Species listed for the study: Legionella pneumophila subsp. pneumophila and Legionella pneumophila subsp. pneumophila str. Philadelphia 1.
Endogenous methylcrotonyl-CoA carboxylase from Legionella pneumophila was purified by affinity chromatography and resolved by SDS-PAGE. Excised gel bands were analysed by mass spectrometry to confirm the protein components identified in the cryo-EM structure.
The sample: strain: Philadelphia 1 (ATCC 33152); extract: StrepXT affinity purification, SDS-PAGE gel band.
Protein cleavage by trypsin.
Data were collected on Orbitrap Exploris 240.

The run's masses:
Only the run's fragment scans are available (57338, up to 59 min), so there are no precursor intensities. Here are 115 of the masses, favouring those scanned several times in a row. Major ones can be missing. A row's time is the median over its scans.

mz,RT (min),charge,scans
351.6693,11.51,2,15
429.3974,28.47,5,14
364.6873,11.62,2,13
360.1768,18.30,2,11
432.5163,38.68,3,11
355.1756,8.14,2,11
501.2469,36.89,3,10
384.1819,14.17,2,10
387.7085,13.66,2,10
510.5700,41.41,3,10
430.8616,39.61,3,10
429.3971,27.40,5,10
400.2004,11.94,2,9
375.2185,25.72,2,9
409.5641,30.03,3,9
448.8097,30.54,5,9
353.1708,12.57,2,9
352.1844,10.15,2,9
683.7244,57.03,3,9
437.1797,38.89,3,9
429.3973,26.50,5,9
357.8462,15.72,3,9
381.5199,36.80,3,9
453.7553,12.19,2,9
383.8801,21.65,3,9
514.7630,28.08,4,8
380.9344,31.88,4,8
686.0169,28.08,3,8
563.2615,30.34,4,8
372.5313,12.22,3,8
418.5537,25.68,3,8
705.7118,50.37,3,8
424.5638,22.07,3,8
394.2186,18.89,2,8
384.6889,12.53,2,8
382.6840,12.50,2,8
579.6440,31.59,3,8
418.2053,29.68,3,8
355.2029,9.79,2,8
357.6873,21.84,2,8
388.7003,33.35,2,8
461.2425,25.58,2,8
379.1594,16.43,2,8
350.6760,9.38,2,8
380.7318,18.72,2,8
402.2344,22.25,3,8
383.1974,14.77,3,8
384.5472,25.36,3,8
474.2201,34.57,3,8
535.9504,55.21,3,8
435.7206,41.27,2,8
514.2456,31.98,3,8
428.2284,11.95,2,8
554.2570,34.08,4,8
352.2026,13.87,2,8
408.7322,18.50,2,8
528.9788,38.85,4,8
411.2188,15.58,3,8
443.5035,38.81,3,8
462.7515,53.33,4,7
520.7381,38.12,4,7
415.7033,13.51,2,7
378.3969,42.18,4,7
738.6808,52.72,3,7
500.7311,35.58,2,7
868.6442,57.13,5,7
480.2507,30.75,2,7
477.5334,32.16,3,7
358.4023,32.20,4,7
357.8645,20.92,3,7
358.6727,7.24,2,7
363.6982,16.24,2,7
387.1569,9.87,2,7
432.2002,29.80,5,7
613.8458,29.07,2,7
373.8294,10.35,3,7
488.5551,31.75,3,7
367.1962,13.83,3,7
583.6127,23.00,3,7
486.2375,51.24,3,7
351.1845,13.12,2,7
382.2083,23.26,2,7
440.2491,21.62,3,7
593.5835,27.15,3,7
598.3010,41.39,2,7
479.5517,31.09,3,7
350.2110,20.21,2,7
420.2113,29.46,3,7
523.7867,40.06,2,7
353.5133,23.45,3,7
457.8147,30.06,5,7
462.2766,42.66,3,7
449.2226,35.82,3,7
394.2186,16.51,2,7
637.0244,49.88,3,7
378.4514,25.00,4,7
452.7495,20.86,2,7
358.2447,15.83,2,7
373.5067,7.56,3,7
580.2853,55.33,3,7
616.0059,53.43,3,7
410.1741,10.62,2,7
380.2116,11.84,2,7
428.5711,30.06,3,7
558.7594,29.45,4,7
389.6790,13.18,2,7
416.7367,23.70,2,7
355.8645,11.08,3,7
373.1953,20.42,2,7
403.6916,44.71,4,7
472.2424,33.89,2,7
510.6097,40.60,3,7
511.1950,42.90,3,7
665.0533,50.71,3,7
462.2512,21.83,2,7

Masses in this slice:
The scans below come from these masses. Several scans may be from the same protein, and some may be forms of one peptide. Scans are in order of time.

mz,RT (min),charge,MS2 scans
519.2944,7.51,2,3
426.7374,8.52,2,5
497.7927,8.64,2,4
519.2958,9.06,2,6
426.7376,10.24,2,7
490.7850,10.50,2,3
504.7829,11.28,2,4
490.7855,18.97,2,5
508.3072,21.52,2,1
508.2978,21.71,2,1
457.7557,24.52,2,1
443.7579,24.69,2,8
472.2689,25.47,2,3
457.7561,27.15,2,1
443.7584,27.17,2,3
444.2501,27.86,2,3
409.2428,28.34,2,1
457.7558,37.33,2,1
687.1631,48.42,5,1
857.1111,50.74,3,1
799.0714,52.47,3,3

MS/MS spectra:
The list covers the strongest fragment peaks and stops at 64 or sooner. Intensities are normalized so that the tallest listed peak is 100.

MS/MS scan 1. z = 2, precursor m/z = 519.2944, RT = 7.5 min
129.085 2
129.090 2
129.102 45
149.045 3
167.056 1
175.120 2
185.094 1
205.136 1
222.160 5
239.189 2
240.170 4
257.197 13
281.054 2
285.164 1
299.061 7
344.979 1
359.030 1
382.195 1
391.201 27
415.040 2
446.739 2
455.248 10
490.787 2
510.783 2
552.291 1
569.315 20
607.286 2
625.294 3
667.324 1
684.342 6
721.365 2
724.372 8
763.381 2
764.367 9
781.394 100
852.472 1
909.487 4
Best candidate: KKPDSIH[Carbamidomethyl]R 35% / KKPDSLH[Carbamidomethyl]R 35%
The I/L forms fit the peaks equally well.
Source protein: Propionyl CoA carboxylase beta subunit (lpg1827, Q5ZUH1), if the peptide is right
Matched peaks (first sequence): 175.120 y1, 569.315 y4, 285.164 y4^2, 684.342 y5, 781.394 y6, 391.201 y6^2, 909.487 y7, 455.248 y7^2, 257.197 b2, 552.291 y4-17, 763.381 y6-18, 764.367 y6-17, 382.195 y6-18^2, 446.739 y7-17^2, 239.189 b2-18, 240.170 b2-17, 510.783 prec-17^2, 607.286 internal PDSIH[Carbamidomethyl]

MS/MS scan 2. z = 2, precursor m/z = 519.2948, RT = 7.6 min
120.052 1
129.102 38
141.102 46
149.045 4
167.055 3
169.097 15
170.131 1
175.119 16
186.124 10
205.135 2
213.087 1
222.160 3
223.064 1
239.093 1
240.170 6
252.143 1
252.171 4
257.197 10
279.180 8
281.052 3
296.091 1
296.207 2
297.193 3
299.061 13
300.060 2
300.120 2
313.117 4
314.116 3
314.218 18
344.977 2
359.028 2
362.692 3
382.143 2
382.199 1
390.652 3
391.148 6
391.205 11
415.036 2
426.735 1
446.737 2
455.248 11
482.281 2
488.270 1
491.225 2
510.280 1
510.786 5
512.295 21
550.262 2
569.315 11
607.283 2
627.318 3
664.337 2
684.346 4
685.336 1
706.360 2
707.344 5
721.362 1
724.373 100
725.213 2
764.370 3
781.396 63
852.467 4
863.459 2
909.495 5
Best candidate: KK[Carbamidomethyl]PDSIHR 40% / K[Carbamidomethyl]KPDSIHR 25%
These differ only in where the modification sits.
Source protein: Propionyl CoA carboxylase beta subunit (lpg1827, Q5ZUH1), if the peptide is right
Matched peaks (first sequence): 175.119 y1, 512.295 y4, 627.318 y5, 724.373 y6, 362.692 y6^2, 909.495 y7, 455.248 y7^2, 314.218 b2, 706.360 y6-18, 707.344 y6-17, 446.737 y7-17^2, 296.207 b2-18, 297.193 b2-17, 510.786 prec-17^2, 300.120 internal PDS, 550.262 internal PDSIH

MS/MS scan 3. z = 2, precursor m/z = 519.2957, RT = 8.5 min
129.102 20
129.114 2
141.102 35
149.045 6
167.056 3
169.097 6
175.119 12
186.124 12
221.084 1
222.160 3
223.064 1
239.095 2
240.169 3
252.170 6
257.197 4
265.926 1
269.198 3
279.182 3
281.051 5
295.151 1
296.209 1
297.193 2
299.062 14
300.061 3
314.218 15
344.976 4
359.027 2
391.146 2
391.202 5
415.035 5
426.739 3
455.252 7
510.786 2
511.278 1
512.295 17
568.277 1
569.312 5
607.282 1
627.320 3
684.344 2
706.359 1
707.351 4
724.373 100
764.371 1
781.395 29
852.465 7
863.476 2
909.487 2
Best candidate: K[Carbamidomethyl]KPDSIHR 30% / [Carbamidomethyl]-KKPDSIHR 20% / [Carbamidomethyl]-KKPDSLHR 20%
Source protein: Propionyl CoA carboxylase beta subunit (lpg1827, Q5ZUH1), if the peptide is right
Matched peaks (first sequence): 175.119 y1, 512.295 y4, 627.320 y5, 724.373 y6, 852.465 y7, 426.739 y7^2, 314.218 b2, 863.476 b7, 295.151 y2-17, 706.359 y6-18, 707.351 y6-17, 296.209 b2-18, 297.193 b2-17, 510.786 prec-17^2, 129.114 imm. R

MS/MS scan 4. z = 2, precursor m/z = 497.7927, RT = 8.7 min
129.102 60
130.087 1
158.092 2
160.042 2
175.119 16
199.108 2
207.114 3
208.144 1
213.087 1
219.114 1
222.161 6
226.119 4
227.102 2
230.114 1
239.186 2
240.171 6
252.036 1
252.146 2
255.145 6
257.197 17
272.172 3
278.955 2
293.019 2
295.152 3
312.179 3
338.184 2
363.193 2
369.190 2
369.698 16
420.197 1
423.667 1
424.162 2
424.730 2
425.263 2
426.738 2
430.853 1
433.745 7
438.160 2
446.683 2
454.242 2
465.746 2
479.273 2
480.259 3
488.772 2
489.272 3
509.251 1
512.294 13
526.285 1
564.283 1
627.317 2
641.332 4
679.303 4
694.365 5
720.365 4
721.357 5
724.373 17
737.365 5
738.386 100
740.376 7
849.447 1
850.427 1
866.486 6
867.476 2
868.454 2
Best candidate: none found

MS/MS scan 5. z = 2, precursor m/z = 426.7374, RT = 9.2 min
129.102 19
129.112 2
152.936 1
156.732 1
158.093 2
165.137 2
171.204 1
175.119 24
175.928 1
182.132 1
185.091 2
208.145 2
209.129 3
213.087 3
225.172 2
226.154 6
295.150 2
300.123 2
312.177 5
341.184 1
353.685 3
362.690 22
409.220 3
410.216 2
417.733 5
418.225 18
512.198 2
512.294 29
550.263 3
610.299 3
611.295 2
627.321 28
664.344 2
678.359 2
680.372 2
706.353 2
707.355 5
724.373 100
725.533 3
Best candidate: KPDSIHR 50% / KPDSLHR 50%
The I/L forms fit the peaks equally well.
Source protein: Propionyl CoA carboxylase beta subunit (lpg1827, Q5ZUH1)
Matched peaks (first sequence): 175.119 y1, 312.177 y2, 512.294 y4, 627.321 y5, 724.373 y6, 362.690 y6^2, 226.154 b2, 341.184 b3, 678.359 b6, 158.093 y1-17, 295.150 y2-17, 610.299 y5-17, 353.685 y6-18^2, 208.145 b2-18, 209.129 b2-17, 417.733 prec-18^2, 418.225 prec-17^2, 185.091 internal PD-28, 213.087 internal PD, 550.263 internal PDSIH, 129.112 imm. R

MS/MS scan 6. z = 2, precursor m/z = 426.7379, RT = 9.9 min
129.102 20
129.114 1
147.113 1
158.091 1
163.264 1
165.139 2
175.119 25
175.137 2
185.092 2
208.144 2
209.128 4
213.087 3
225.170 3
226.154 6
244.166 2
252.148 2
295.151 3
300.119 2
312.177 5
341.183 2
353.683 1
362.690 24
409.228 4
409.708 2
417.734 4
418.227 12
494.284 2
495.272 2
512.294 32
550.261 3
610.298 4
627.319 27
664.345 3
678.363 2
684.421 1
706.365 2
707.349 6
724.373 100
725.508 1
Best candidate: KPDSIHR 50% / KPDSLHR 50%
The I/L forms fit the peaks equally well.
Source protein: Propionyl CoA carboxylase beta subunit (lpg1827, Q5ZUH1)
Matched peaks (first sequence): 175.119 y1, 312.177 y2, 512.294 y4, 627.319 y5, 724.373 y6, 362.690 y6^2, 226.154 b2, 341.183 b3, 678.363 b6, 158.091 y1-17, 295.151 y2-17, 494.284 y4-18, 495.272 y4-17, 610.298 y5-17, 706.365 y6-18, 707.349 y6-17, 353.683 y6-18^2, 208.144 b2-18, 209.128 b2-17, 417.734 prec-18^2, 418.227 prec-17^2, 185.092 internal PD-28, 213.087 internal PD, 300.119 internal PDS, 550.261 internal PDSIH, 129.114 imm. R

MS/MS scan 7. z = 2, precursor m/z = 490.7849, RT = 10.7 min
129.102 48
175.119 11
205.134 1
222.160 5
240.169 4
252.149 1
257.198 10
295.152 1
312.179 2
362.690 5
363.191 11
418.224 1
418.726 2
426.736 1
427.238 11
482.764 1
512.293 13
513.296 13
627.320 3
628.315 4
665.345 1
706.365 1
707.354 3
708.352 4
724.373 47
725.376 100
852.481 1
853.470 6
Best candidate: KKPDSIHR 50% / KKPDSLHR 50%
The I/L forms fit the peaks equally well.
Source protein: Propionyl CoA carboxylase beta subunit (lpg1827, Q5ZUH1)
Matched peaks (first sequence): 175.119 y1, 312.179 y2, 512.293 y4, 627.320 y5, 724.373 y6, 362.690 y6^2, 426.736 y7^2, 257.198 b2, 295.152 y2-17, 706.365 y6-18, 418.224 y7-17^2, 240.169 b2-17

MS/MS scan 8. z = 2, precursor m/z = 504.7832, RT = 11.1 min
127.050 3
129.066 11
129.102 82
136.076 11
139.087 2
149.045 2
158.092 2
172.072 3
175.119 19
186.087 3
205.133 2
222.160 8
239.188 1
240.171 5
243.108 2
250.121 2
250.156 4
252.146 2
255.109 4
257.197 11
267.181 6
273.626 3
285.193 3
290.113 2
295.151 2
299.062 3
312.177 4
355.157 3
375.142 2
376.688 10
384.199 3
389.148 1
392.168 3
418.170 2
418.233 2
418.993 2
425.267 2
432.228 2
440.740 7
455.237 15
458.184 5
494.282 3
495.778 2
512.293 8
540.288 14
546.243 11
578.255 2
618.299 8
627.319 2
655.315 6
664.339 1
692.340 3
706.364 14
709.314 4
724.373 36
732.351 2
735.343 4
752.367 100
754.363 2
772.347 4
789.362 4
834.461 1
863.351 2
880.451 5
Best candidate: KKPDS[Formyl]IHR 45% / KKPDS[Formyl]LHR 45%
The I/L forms fit the peaks equally well.
Source protein: Propionyl CoA carboxylase beta subunit (lpg1827, Q5ZUH1)
Matched peaks (first sequence): 175.119 y1, 312.177 y2, 540.288 y4, 655.315 y5, 752.367 y6, 376.688 y6^2, 257.197 b2, 158.092 y1-17, 295.151 y2-17, 735.343 y6-17, 239.188 b2-18, 240.171 b2-17, 495.778 prec-18^2, 578.255 internal PDS[Formyl]IH

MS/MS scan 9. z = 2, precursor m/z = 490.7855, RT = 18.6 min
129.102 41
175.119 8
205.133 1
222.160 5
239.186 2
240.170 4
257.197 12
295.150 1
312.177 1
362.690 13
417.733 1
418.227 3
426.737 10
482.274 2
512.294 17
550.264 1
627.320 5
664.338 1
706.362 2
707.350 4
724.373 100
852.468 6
Best candidate: KKPDSIHR 50% / KKPDSLHR 50%
The I/L forms fit the peaks equally well.
Source protein: Propionyl CoA carboxylase beta subunit (lpg1827, Q5ZUH1)
Matched peaks (first sequence): 175.119 y1, 312.177 y2, 512.294 y4, 627.320 y5, 724.373 y6, 362.690 y6^2, 852.468 y7, 426.737 y7^2, 257.197 b2, 295.150 y2-17, 706.362 y6-18, 707.350 y6-17, 417.733 y7-18^2, 418.227 y7-17^2, 239.186 b2-18, 240.170 b2-17, 482.274 prec-17^2, 550.264 internal PDSIH

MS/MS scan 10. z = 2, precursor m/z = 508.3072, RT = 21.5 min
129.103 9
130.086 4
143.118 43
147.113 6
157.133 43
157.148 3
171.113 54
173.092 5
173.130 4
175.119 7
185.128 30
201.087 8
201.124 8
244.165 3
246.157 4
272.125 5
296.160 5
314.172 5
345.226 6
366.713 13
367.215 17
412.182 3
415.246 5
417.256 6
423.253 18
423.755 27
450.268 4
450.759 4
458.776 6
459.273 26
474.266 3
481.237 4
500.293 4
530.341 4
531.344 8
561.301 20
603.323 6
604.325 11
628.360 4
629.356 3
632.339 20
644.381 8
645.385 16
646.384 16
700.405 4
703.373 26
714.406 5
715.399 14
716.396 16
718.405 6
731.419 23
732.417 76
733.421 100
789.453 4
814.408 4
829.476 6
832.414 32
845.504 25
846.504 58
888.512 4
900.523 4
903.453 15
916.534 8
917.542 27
Best candidate: VAISNLNRK as its M+1 isotope 90%
Source protein: Propionyl CoA carboxylase beta subunit (lpg1827, Q5ZUH1)
Matched peaks: 147.113 y1, 417.256 y3, 530.341 y4, 644.381 y5, 731.419 y6, 171.113 b2, 129.103 y1-18, 130.086 y1-17, 143.118 a2, 531.344 y4 M+1, 645.385 y5 M+1, 732.417 y6 M+1

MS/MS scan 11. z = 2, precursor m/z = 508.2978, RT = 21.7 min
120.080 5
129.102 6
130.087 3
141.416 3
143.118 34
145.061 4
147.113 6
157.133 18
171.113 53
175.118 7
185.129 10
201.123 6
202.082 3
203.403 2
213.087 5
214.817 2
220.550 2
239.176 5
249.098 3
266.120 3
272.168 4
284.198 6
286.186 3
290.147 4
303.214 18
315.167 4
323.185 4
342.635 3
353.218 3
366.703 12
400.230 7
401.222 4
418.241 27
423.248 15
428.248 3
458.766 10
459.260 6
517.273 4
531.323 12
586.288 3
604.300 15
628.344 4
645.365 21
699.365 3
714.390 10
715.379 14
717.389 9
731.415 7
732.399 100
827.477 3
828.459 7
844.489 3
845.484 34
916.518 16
Best candidate: VAISNLN[Deamidated]RK 99%
Source protein: Propionyl CoA carboxylase beta subunit (lpg1827, Q5ZUH1)
Matched peaks: 147.113 y1, 303.214 y2, 418.241 y3, 531.323 y4, 645.365 y5, 323.185 y5^2, 732.399 y6, 366.703 y6^2, 845.484 y7, 423.248 y7^2, 916.518 y8, 458.766 y8^2, 171.113 b2, 284.198 b3, 129.102 y1-18, 130.087 y1-17, 286.186 y2-17, 400.230 y3-18, 628.344 y5-17, 714.390 y6-18, 715.379 y6-17, 827.477 y7-18, 828.459 y7-17, 353.218 b4-18, 143.118 a2, 157.133 internal AI-28, 185.129 internal AI, 201.123 internal IS, 202.082 internal SN, 315.167 internal ISN, 428.248 internal ISNL

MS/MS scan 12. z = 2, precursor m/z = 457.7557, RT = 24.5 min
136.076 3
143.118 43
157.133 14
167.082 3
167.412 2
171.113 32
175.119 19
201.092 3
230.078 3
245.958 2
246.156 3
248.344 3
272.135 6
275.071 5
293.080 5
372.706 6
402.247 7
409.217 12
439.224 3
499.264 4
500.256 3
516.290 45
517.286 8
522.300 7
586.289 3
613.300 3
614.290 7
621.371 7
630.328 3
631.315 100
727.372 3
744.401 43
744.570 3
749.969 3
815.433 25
Compared with scan 11, this peptide measures about 101.08 Da lighter. Shared peaks include scan 11's b2. Shifted by that mass, divided by the ion's charge: scan 11's y6 to 631.315 (y5 here), y7 to 744.401 (y6 here), y7^2 to 372.706 (y6^2 here), y8 to 815.433 (y7 here).
Best candidate: VAIS[Formyl]NLNR 90%
Source protein: Propionyl CoA carboxylase beta subunit (lpg1827, Q5ZUH1)
Matched peaks: 175.119 y1, 402.247 y3, 516.290 y4, 631.315 y5, 744.401 y6, 372.706 y6^2, 815.433 y7, 171.113 b2, 272.135 y2-17, 499.264 y4-17, 613.300 y5-18, 614.290 y5-17, 727.372 y6-17, 143.118 a2, 230.078 internal S[Formyl]N

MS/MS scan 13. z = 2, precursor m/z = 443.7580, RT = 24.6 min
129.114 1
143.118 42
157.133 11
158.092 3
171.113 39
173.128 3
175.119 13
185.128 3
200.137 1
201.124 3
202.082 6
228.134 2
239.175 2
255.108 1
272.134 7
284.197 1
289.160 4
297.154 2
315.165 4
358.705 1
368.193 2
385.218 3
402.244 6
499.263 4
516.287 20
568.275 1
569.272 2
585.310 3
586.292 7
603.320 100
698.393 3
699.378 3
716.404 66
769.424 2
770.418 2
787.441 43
Compared with scan 12, the neutral mass is about 28.00 Da lighter. Recurring here: that scan's b2, y1, y3 and y4. Moved by the same mass, divided by the ion's charge: that scan's y5 to 603.320, y6 to 716.404, y6^2 to 358.705, y7 to 787.441.
Best candidate: VAISNLNR 99%
Source protein: Propionyl CoA carboxylase beta subunit (lpg1827, Q5ZUH1)
Matched peaks: 175.119 y1, 289.160 y2, 402.244 y3, 516.287 y4, 603.320 y5, 716.404 y6, 358.705 y6^2, 787.441 y7, 171.113 b2, 284.197 b3, 158.092 y1-17, 272.134 y2-17, 385.218 y3-17, 499.263 y4-17, 585.310 y5-18, 586.292 y5-17, 698.393 y6-18, 699.378 y6-17, 769.424 y7-18, 770.418 y7-17, 143.118 a2, 157.133 internal AI-28, 173.128 internal IS-28, 185.128 internal AI, 200.137 internal NL-28, 201.124 internal IS, 202.082 internal SN, 228.134 internal NL, 297.154 internal ISN-18, 315.165 internal ISN, 129.114 imm. R

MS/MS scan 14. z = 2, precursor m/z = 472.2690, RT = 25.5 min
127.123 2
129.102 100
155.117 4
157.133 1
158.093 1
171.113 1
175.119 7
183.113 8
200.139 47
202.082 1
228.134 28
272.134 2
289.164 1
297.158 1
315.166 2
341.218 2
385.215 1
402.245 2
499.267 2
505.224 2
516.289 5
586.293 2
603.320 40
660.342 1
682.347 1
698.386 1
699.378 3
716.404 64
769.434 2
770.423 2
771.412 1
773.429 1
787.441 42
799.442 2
Relative to scan 13, the neutral mass is about 57.02 Da heavier. The peaks in common include scan 13's y1, y2, y3, y4, y5, y6 and y7. Shifted by that mass: scan 13's b2 to 228.134, b3 to 341.218.
Best candidate: [Carbamidomethyl]-VAISNLNR 85%
Source protein: Propionyl CoA carboxylase beta subunit (lpg1827, Q5ZUH1)
Matched peaks: 175.119 y1, 289.164 y2, 402.245 y3, 516.289 y4, 603.320 y5, 716.404 y6, 787.441 y7, 228.134 b2, 341.218 b3, 158.093 y1-17, 272.134 y2-17, 385.215 y3-17, 499.267 y4-17, 586.293 y5-17, 699.378 y6-17, 129.102 a1, 200.139 a2, 202.082 internal SN, 297.158 internal ISN-18, 315.166 internal ISN

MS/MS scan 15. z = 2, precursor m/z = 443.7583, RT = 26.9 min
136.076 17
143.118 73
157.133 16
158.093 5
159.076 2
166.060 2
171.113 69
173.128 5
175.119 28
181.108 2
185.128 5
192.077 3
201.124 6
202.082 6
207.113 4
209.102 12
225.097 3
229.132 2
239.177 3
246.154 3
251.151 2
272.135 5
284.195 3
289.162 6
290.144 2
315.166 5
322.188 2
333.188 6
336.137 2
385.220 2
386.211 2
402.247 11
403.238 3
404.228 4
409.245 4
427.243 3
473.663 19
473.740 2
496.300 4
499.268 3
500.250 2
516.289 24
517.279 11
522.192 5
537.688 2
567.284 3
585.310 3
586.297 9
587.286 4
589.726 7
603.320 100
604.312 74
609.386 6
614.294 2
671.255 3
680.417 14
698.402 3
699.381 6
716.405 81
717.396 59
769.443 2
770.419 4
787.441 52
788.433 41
The same precursor as scan 13, but 2 min later. Shared peaks include that scan's b3, y1, y2, y3, y4, y5, y6 and y7.
Best candidate: VAISNLNR 99%
Source protein: Propionyl CoA carboxylase beta subunit (lpg1827, Q5ZUH1)
Matched peaks: 175.119 y1, 289.162 y2, 402.247 y3, 516.289 y4, 603.320 y5, 716.405 y6, 787.441 y7, 171.113 b2, 284.195 b3, 158.093 y1-17, 272.135 y2-17, 385.220 y3-17, 585.310 y5-18, 586.297 y5-17, 699.381 y6-17, 770.419 y7-17, 143.118 a2, 157.133 internal AI-28, 173.128 internal IS-28, 185.128 internal AI, 201.124 internal IS, 202.082 internal SN, 315.166 internal ISN

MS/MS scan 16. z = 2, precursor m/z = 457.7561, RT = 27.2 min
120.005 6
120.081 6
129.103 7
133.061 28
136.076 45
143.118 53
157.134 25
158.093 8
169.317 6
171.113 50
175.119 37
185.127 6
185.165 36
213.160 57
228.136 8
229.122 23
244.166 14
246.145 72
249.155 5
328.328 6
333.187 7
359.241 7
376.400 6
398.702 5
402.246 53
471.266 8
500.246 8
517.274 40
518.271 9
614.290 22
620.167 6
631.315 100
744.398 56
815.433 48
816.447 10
The same precursor as scan 12, but 3 min later. Recurring here: scan 12's b2, y1, y3, y5, y6 and y7.
Best candidate: VAIS[Formyl]NLNR 85%
Source protein: Propionyl CoA carboxylase beta subunit (lpg1827, Q5ZUH1)
Matched peaks: 175.119 y1, 402.246 y3, 631.315 y5, 744.398 y6, 815.433 y7, 171.113 b2, 158.093 y1-17, 614.290 y5-17, 143.118 a2, 157.134 internal AI-28, 185.127 internal AI

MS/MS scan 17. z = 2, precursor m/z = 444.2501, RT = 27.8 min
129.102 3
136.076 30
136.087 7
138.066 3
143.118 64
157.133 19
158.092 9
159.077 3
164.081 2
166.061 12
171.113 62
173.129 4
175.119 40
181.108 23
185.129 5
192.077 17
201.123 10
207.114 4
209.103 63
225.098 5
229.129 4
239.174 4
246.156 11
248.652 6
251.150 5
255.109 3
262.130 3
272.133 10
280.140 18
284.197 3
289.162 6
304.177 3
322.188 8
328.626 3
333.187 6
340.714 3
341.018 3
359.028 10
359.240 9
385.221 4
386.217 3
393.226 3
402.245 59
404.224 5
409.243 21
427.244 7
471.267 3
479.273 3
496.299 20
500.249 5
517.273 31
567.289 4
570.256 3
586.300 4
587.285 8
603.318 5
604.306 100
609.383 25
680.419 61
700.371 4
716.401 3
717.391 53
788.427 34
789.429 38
Relative to scan 15, this peptide measures about 0.98 Da heavier. The peaks in common include scan 15's b2, b3, y1, y2 and y3. Shifted by that mass: that scan's y4 to 517.273, y5 to 604.306, y6 to 717.391, y7 to 788.427.
Best candidate: VAISN[Deamidated]LNR 99%
Source protein: Propionyl CoA carboxylase beta subunit (lpg1827, Q5ZUH1)
Matched peaks: 175.119 y1, 289.162 y2, 402.245 y3, 517.273 y4, 604.306 y5, 717.391 y6, 788.427 y7, 171.113 b2, 284.197 b3, 158.092 y1-17, 272.133 y2-17, 385.221 y3-17, 500.249 y4-17, 143.118 a2, 157.133 internal AI-28, 173.129 internal IS-28, 185.129 internal AI, 201.123 internal IS

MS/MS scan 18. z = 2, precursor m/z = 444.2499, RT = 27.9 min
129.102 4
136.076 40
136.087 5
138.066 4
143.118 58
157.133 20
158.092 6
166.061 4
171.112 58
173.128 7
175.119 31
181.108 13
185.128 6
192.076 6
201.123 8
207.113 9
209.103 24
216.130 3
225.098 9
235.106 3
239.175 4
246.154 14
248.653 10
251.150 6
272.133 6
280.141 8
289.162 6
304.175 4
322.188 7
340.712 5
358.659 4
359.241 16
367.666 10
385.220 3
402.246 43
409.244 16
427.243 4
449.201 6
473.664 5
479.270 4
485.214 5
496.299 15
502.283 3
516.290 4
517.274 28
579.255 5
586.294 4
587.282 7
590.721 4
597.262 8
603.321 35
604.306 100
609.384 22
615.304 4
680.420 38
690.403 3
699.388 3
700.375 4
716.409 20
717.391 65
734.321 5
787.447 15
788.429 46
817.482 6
The same precursor as scan 17 and at about the same time. Shared peaks include that scan's b2, y1, y2, y3, y4, y5, y6 and y7.
Best candidate: VAISN[Deamidated]LNR 99%
Source protein: Propionyl CoA carboxylase beta subunit (lpg1827, Q5ZUH1)
Matched peaks: 175.119 y1, 289.162 y2, 402.246 y3, 517.274 y4, 604.306 y5, 717.391 y6, 788.429 y7, 171.112 b2, 158.092 y1-17, 272.133 y2-17, 385.220 y3-17, 586.294 y5-18, 587.282 y5-17, 699.388 y6-18, 143.118 a2, 157.133 internal AI-28, 173.128 internal IS-28, 185.128 internal AI, 201.123 internal IS

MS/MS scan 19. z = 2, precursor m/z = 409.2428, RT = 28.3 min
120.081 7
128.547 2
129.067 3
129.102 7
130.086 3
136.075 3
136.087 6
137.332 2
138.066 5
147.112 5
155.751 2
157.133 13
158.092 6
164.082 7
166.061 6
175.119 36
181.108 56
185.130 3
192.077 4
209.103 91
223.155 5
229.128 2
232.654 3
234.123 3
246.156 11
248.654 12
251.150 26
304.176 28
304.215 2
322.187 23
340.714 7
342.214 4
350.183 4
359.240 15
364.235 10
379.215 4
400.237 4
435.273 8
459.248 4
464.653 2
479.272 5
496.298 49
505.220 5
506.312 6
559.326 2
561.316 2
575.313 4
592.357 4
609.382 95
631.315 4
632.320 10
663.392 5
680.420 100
Best candidate: HALHLAR 99%
Source protein: Propionyl CoA carboxylase beta subunit (lpg1827, Q5ZUH1)
Matched peaks: 175.119 y1, 246.156 y2, 359.240 y3, 496.298 y4, 248.654 y4^2, 609.382 y5, 680.420 y6, 340.714 y6^2, 209.103 b2, 322.187 b3, 459.248 b4, 158.092 y1-17, 229.128 y2-17, 342.214 y3-17, 479.272 y4-17, 592.357 y5-17, 663.392 y6-17, 304.176 b3-18, 181.108 a2, 400.237 prec-18^2, 157.133 internal AL-28, 185.130 internal AL, 223.155 internal LH-28, 251.150 internal LH, 364.235 internal LHL, 435.273 internal ALHL

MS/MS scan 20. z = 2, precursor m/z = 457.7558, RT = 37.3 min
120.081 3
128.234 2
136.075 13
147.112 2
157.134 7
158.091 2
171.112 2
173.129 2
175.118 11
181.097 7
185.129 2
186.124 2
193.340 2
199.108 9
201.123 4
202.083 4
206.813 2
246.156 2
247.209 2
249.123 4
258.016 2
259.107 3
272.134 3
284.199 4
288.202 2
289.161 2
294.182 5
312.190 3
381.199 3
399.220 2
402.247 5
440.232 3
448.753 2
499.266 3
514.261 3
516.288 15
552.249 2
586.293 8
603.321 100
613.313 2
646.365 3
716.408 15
The same precursor as scan 12, but 13 min later. A modification may sit on another residue here, which would move the fragments between the two sites. Shared peaks include that scan's y1, y3 and y4.
Best candidate: [Formyl]-VAISNLNR 85%
Source protein: Propionyl CoA carboxylase beta subunit (lpg1827, Q5ZUH1)
Matched peaks: 175.118 y1, 289.161 y2, 402.247 y3, 516.288 y4, 603.321 y5, 716.408 y6, 199.108 b2, 312.190 b3, 399.220 b4, 158.091 y1-17, 272.134 y2-17, 499.266 y4-17, 586.293 y5-17, 181.097 b2-18, 294.182 b3-18, 171.112 a2, 284.199 a3, 448.753 prec-18^2, 157.134 internal AI-28, 173.129 internal IS-28, 185.129 internal AI, 201.123 internal IS, 202.083 internal SN

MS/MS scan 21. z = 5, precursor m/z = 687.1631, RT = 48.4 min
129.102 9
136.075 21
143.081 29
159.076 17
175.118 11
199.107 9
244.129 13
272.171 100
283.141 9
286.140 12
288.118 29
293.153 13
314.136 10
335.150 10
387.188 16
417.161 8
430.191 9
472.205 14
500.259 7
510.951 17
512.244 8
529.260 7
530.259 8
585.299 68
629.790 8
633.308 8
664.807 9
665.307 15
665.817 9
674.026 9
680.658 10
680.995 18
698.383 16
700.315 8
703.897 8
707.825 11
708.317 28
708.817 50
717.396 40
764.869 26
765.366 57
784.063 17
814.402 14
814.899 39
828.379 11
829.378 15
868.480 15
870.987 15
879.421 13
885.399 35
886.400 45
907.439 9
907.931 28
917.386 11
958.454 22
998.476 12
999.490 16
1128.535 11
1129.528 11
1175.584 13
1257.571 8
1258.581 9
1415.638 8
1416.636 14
Best candidate: none found

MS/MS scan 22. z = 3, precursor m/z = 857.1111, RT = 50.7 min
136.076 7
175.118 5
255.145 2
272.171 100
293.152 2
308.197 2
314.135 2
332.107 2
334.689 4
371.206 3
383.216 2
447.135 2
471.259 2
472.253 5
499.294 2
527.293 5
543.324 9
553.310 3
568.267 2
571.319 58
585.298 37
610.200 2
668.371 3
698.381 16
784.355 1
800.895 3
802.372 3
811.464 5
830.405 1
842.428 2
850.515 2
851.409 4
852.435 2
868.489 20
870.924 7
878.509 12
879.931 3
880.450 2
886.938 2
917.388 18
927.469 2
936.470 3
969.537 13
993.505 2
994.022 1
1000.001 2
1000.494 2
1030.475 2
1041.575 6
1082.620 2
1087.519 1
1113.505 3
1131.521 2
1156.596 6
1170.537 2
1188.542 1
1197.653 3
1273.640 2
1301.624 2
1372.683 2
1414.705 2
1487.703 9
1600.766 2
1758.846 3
Best candidate: RVDTVPPLYDSEDLTGIIPTDPR 99%
Source protein: Propionyl CoA carboxylase beta subunit (lpg1827, Q5ZUH1)
Matched peaks: 175.118 y1, 272.171 y2, 585.298 y5, 293.152 y5^2, 698.381 y6, 811.464 y7, 868.489 y8, 969.537 y9, 1082.620 y10, 1197.653 y11, 1000.001 y18^2, 371.206 b3, 472.253 b4, 571.319 b5, 668.371 b6, 334.689 b6^2, 383.216 b7^2, 878.509 b8, 1041.575 b9, 1156.596 b10, 1372.683 b12, 1487.703 b13, 1600.766 b14, 800.895 b14^2, 851.409 b15^2, 1758.846 b16, 879.931 b16^2, 936.470 b17^2, 255.145 y2-17, 568.267 y5-17, 553.310 b5-18, 870.924 b16-18^2, 927.469 b17-18^2, 543.324 a5, 850.515 a8, 308.197 internal PPL, 314.135 internal PTD, 332.107 internal DSE, 447.135 internal DSED, 471.259 internal PPLY, 136.076 imm. Y, 1000.494 y18^2 M+1

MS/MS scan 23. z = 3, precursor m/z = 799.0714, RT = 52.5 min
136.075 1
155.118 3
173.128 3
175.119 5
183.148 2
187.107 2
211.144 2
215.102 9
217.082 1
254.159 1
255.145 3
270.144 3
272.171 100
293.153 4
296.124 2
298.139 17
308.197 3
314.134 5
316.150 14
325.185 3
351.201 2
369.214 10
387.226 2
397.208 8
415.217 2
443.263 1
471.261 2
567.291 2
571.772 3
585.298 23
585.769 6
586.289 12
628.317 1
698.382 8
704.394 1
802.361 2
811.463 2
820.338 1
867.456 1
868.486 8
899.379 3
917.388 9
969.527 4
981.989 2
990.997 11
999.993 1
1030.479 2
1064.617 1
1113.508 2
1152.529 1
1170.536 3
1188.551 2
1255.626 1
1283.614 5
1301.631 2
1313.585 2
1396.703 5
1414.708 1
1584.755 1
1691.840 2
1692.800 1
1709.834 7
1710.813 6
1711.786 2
Best candidate: VDTVPPLYD[Dehydrated]SEDLTGIIPTDPR 25% / VDTVPPLYDSED[Dehydrated]LTGIIPTDPR 25% / VDTVPPLYDS[Dehydrated]EDLTGIIPTDPR 20% / VDTVPPLYDSE[Dehydrated]DLTGIIPTDPR 10%
These differ only in where the modification sits.
Source protein: Propionyl CoA carboxylase beta subunit (lpg1827, Q5ZUH1), if the peptide is right
Matched peaks (first sequence): 175.119 y1, 272.171 y2, 585.298 y5, 293.153 y5^2, 698.382 y6, 811.463 y7, 868.486 y8, 969.527 y9, 990.997 y18^2, 215.102 b2, 316.150 b3, 415.217 b4, 1313.585 b12, 254.159 y2-18, 255.145 y2-17, 567.291 y5-18, 1064.617 y10-18, 1396.703 y13-17, 981.989 y18-18^2, 298.139 b3-18, 397.208 b4-18, 704.394 b7-18, 867.456 b8-18, 187.107 a2, 387.226 a4, 183.148 internal PL-28, 211.144 internal PL, 217.082 internal DT, 296.124 internal PTD-18, 308.197 internal PPL, 314.134 internal PTD, 471.261 internal PPLY, 136.075 imm. Y

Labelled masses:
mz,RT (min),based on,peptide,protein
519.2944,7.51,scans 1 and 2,KK[Carbamidomethyl]PDSIHR (only a guess),"Propionyl CoA carboxylase beta subunit (Q5ZUH1), if the peptide is right"
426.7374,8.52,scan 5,KPDSIHR (I or L uncertain),Propionyl CoA carboxylase beta subunit (Q5ZUH1)
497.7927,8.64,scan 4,no label,-
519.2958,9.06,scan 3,K[Carbamidomethyl]KPDSIHR (only a guess),"Propionyl CoA carboxylase beta subunit (Q5ZUH1), if the peptide is right"
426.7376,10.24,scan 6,KPDSIHR (I or L uncertain),Propionyl CoA carboxylase beta subunit (Q5ZUH1)
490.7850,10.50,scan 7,KKPDSIHR (I or L uncertain),Propionyl CoA carboxylase beta subunit (Q5ZUH1)
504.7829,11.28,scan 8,KKPDS[Formyl]IHR (I or L uncertain),Propionyl CoA carboxylase beta subunit (Q5ZUH1)
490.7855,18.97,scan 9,KKPDSIHR (I or L uncertain),Propionyl CoA carboxylase beta subunit (Q5ZUH1)
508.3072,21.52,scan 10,VAISNLNRK as its M+1 isotope,Propionyl CoA carboxylase beta subunit (Q5ZUH1)
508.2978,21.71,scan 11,VAISNLN[Deamidated]RK,Propionyl CoA carboxylase beta subunit (Q5ZUH1)
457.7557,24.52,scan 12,VAIS[Formyl]NLNR,Propionyl CoA carboxylase beta subunit (Q5ZUH1)
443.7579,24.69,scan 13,VAISNLNR,Propionyl CoA carboxylase beta subunit (Q5ZUH1)
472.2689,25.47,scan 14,[Carbamidomethyl]-VAISNLNR,Propionyl CoA carboxylase beta subunit (Q5ZUH1)
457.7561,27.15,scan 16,VAIS[Formyl]NLNR,Propionyl CoA carboxylase beta subunit (Q5ZUH1)
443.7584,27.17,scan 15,VAISNLNR,Propionyl CoA carboxylase beta subunit (Q5ZUH1)
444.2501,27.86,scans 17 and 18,VAISN[Deamidated]LNR,Propionyl CoA carboxylase beta subunit (Q5ZUH1)
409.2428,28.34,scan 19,HALHLAR,Propionyl CoA carboxylase beta subunit (Q5ZUH1)
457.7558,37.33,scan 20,[Formyl]-VAISNLNR,Propionyl CoA carboxylase beta subunit (Q5ZUH1)
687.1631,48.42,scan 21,no label,-
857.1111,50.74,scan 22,RVDTVPPLYDSEDLTGIIPTDPR,Propionyl CoA carboxylase beta subunit (Q5ZUH1)
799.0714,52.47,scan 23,VDTVPPLYD[Dehydrated]SEDLTGIIPTDPR (only a guess),"Propionyl CoA carboxylase beta subunit (Q5ZUH1), if the peptide is right"

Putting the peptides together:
- Scans 5, 6, 7, 8, 9, 10, 11, 12, 13, 14, 15, 16, 17, 18, 19, 20 and 22: 6 peptides of Propionyl CoA carboxylase beta subunit (lpg1827, Q5ZUH1). These scans cover residues 254-298 of its 535 residues. Scans 1, 2, 3 and 23 may belong here too.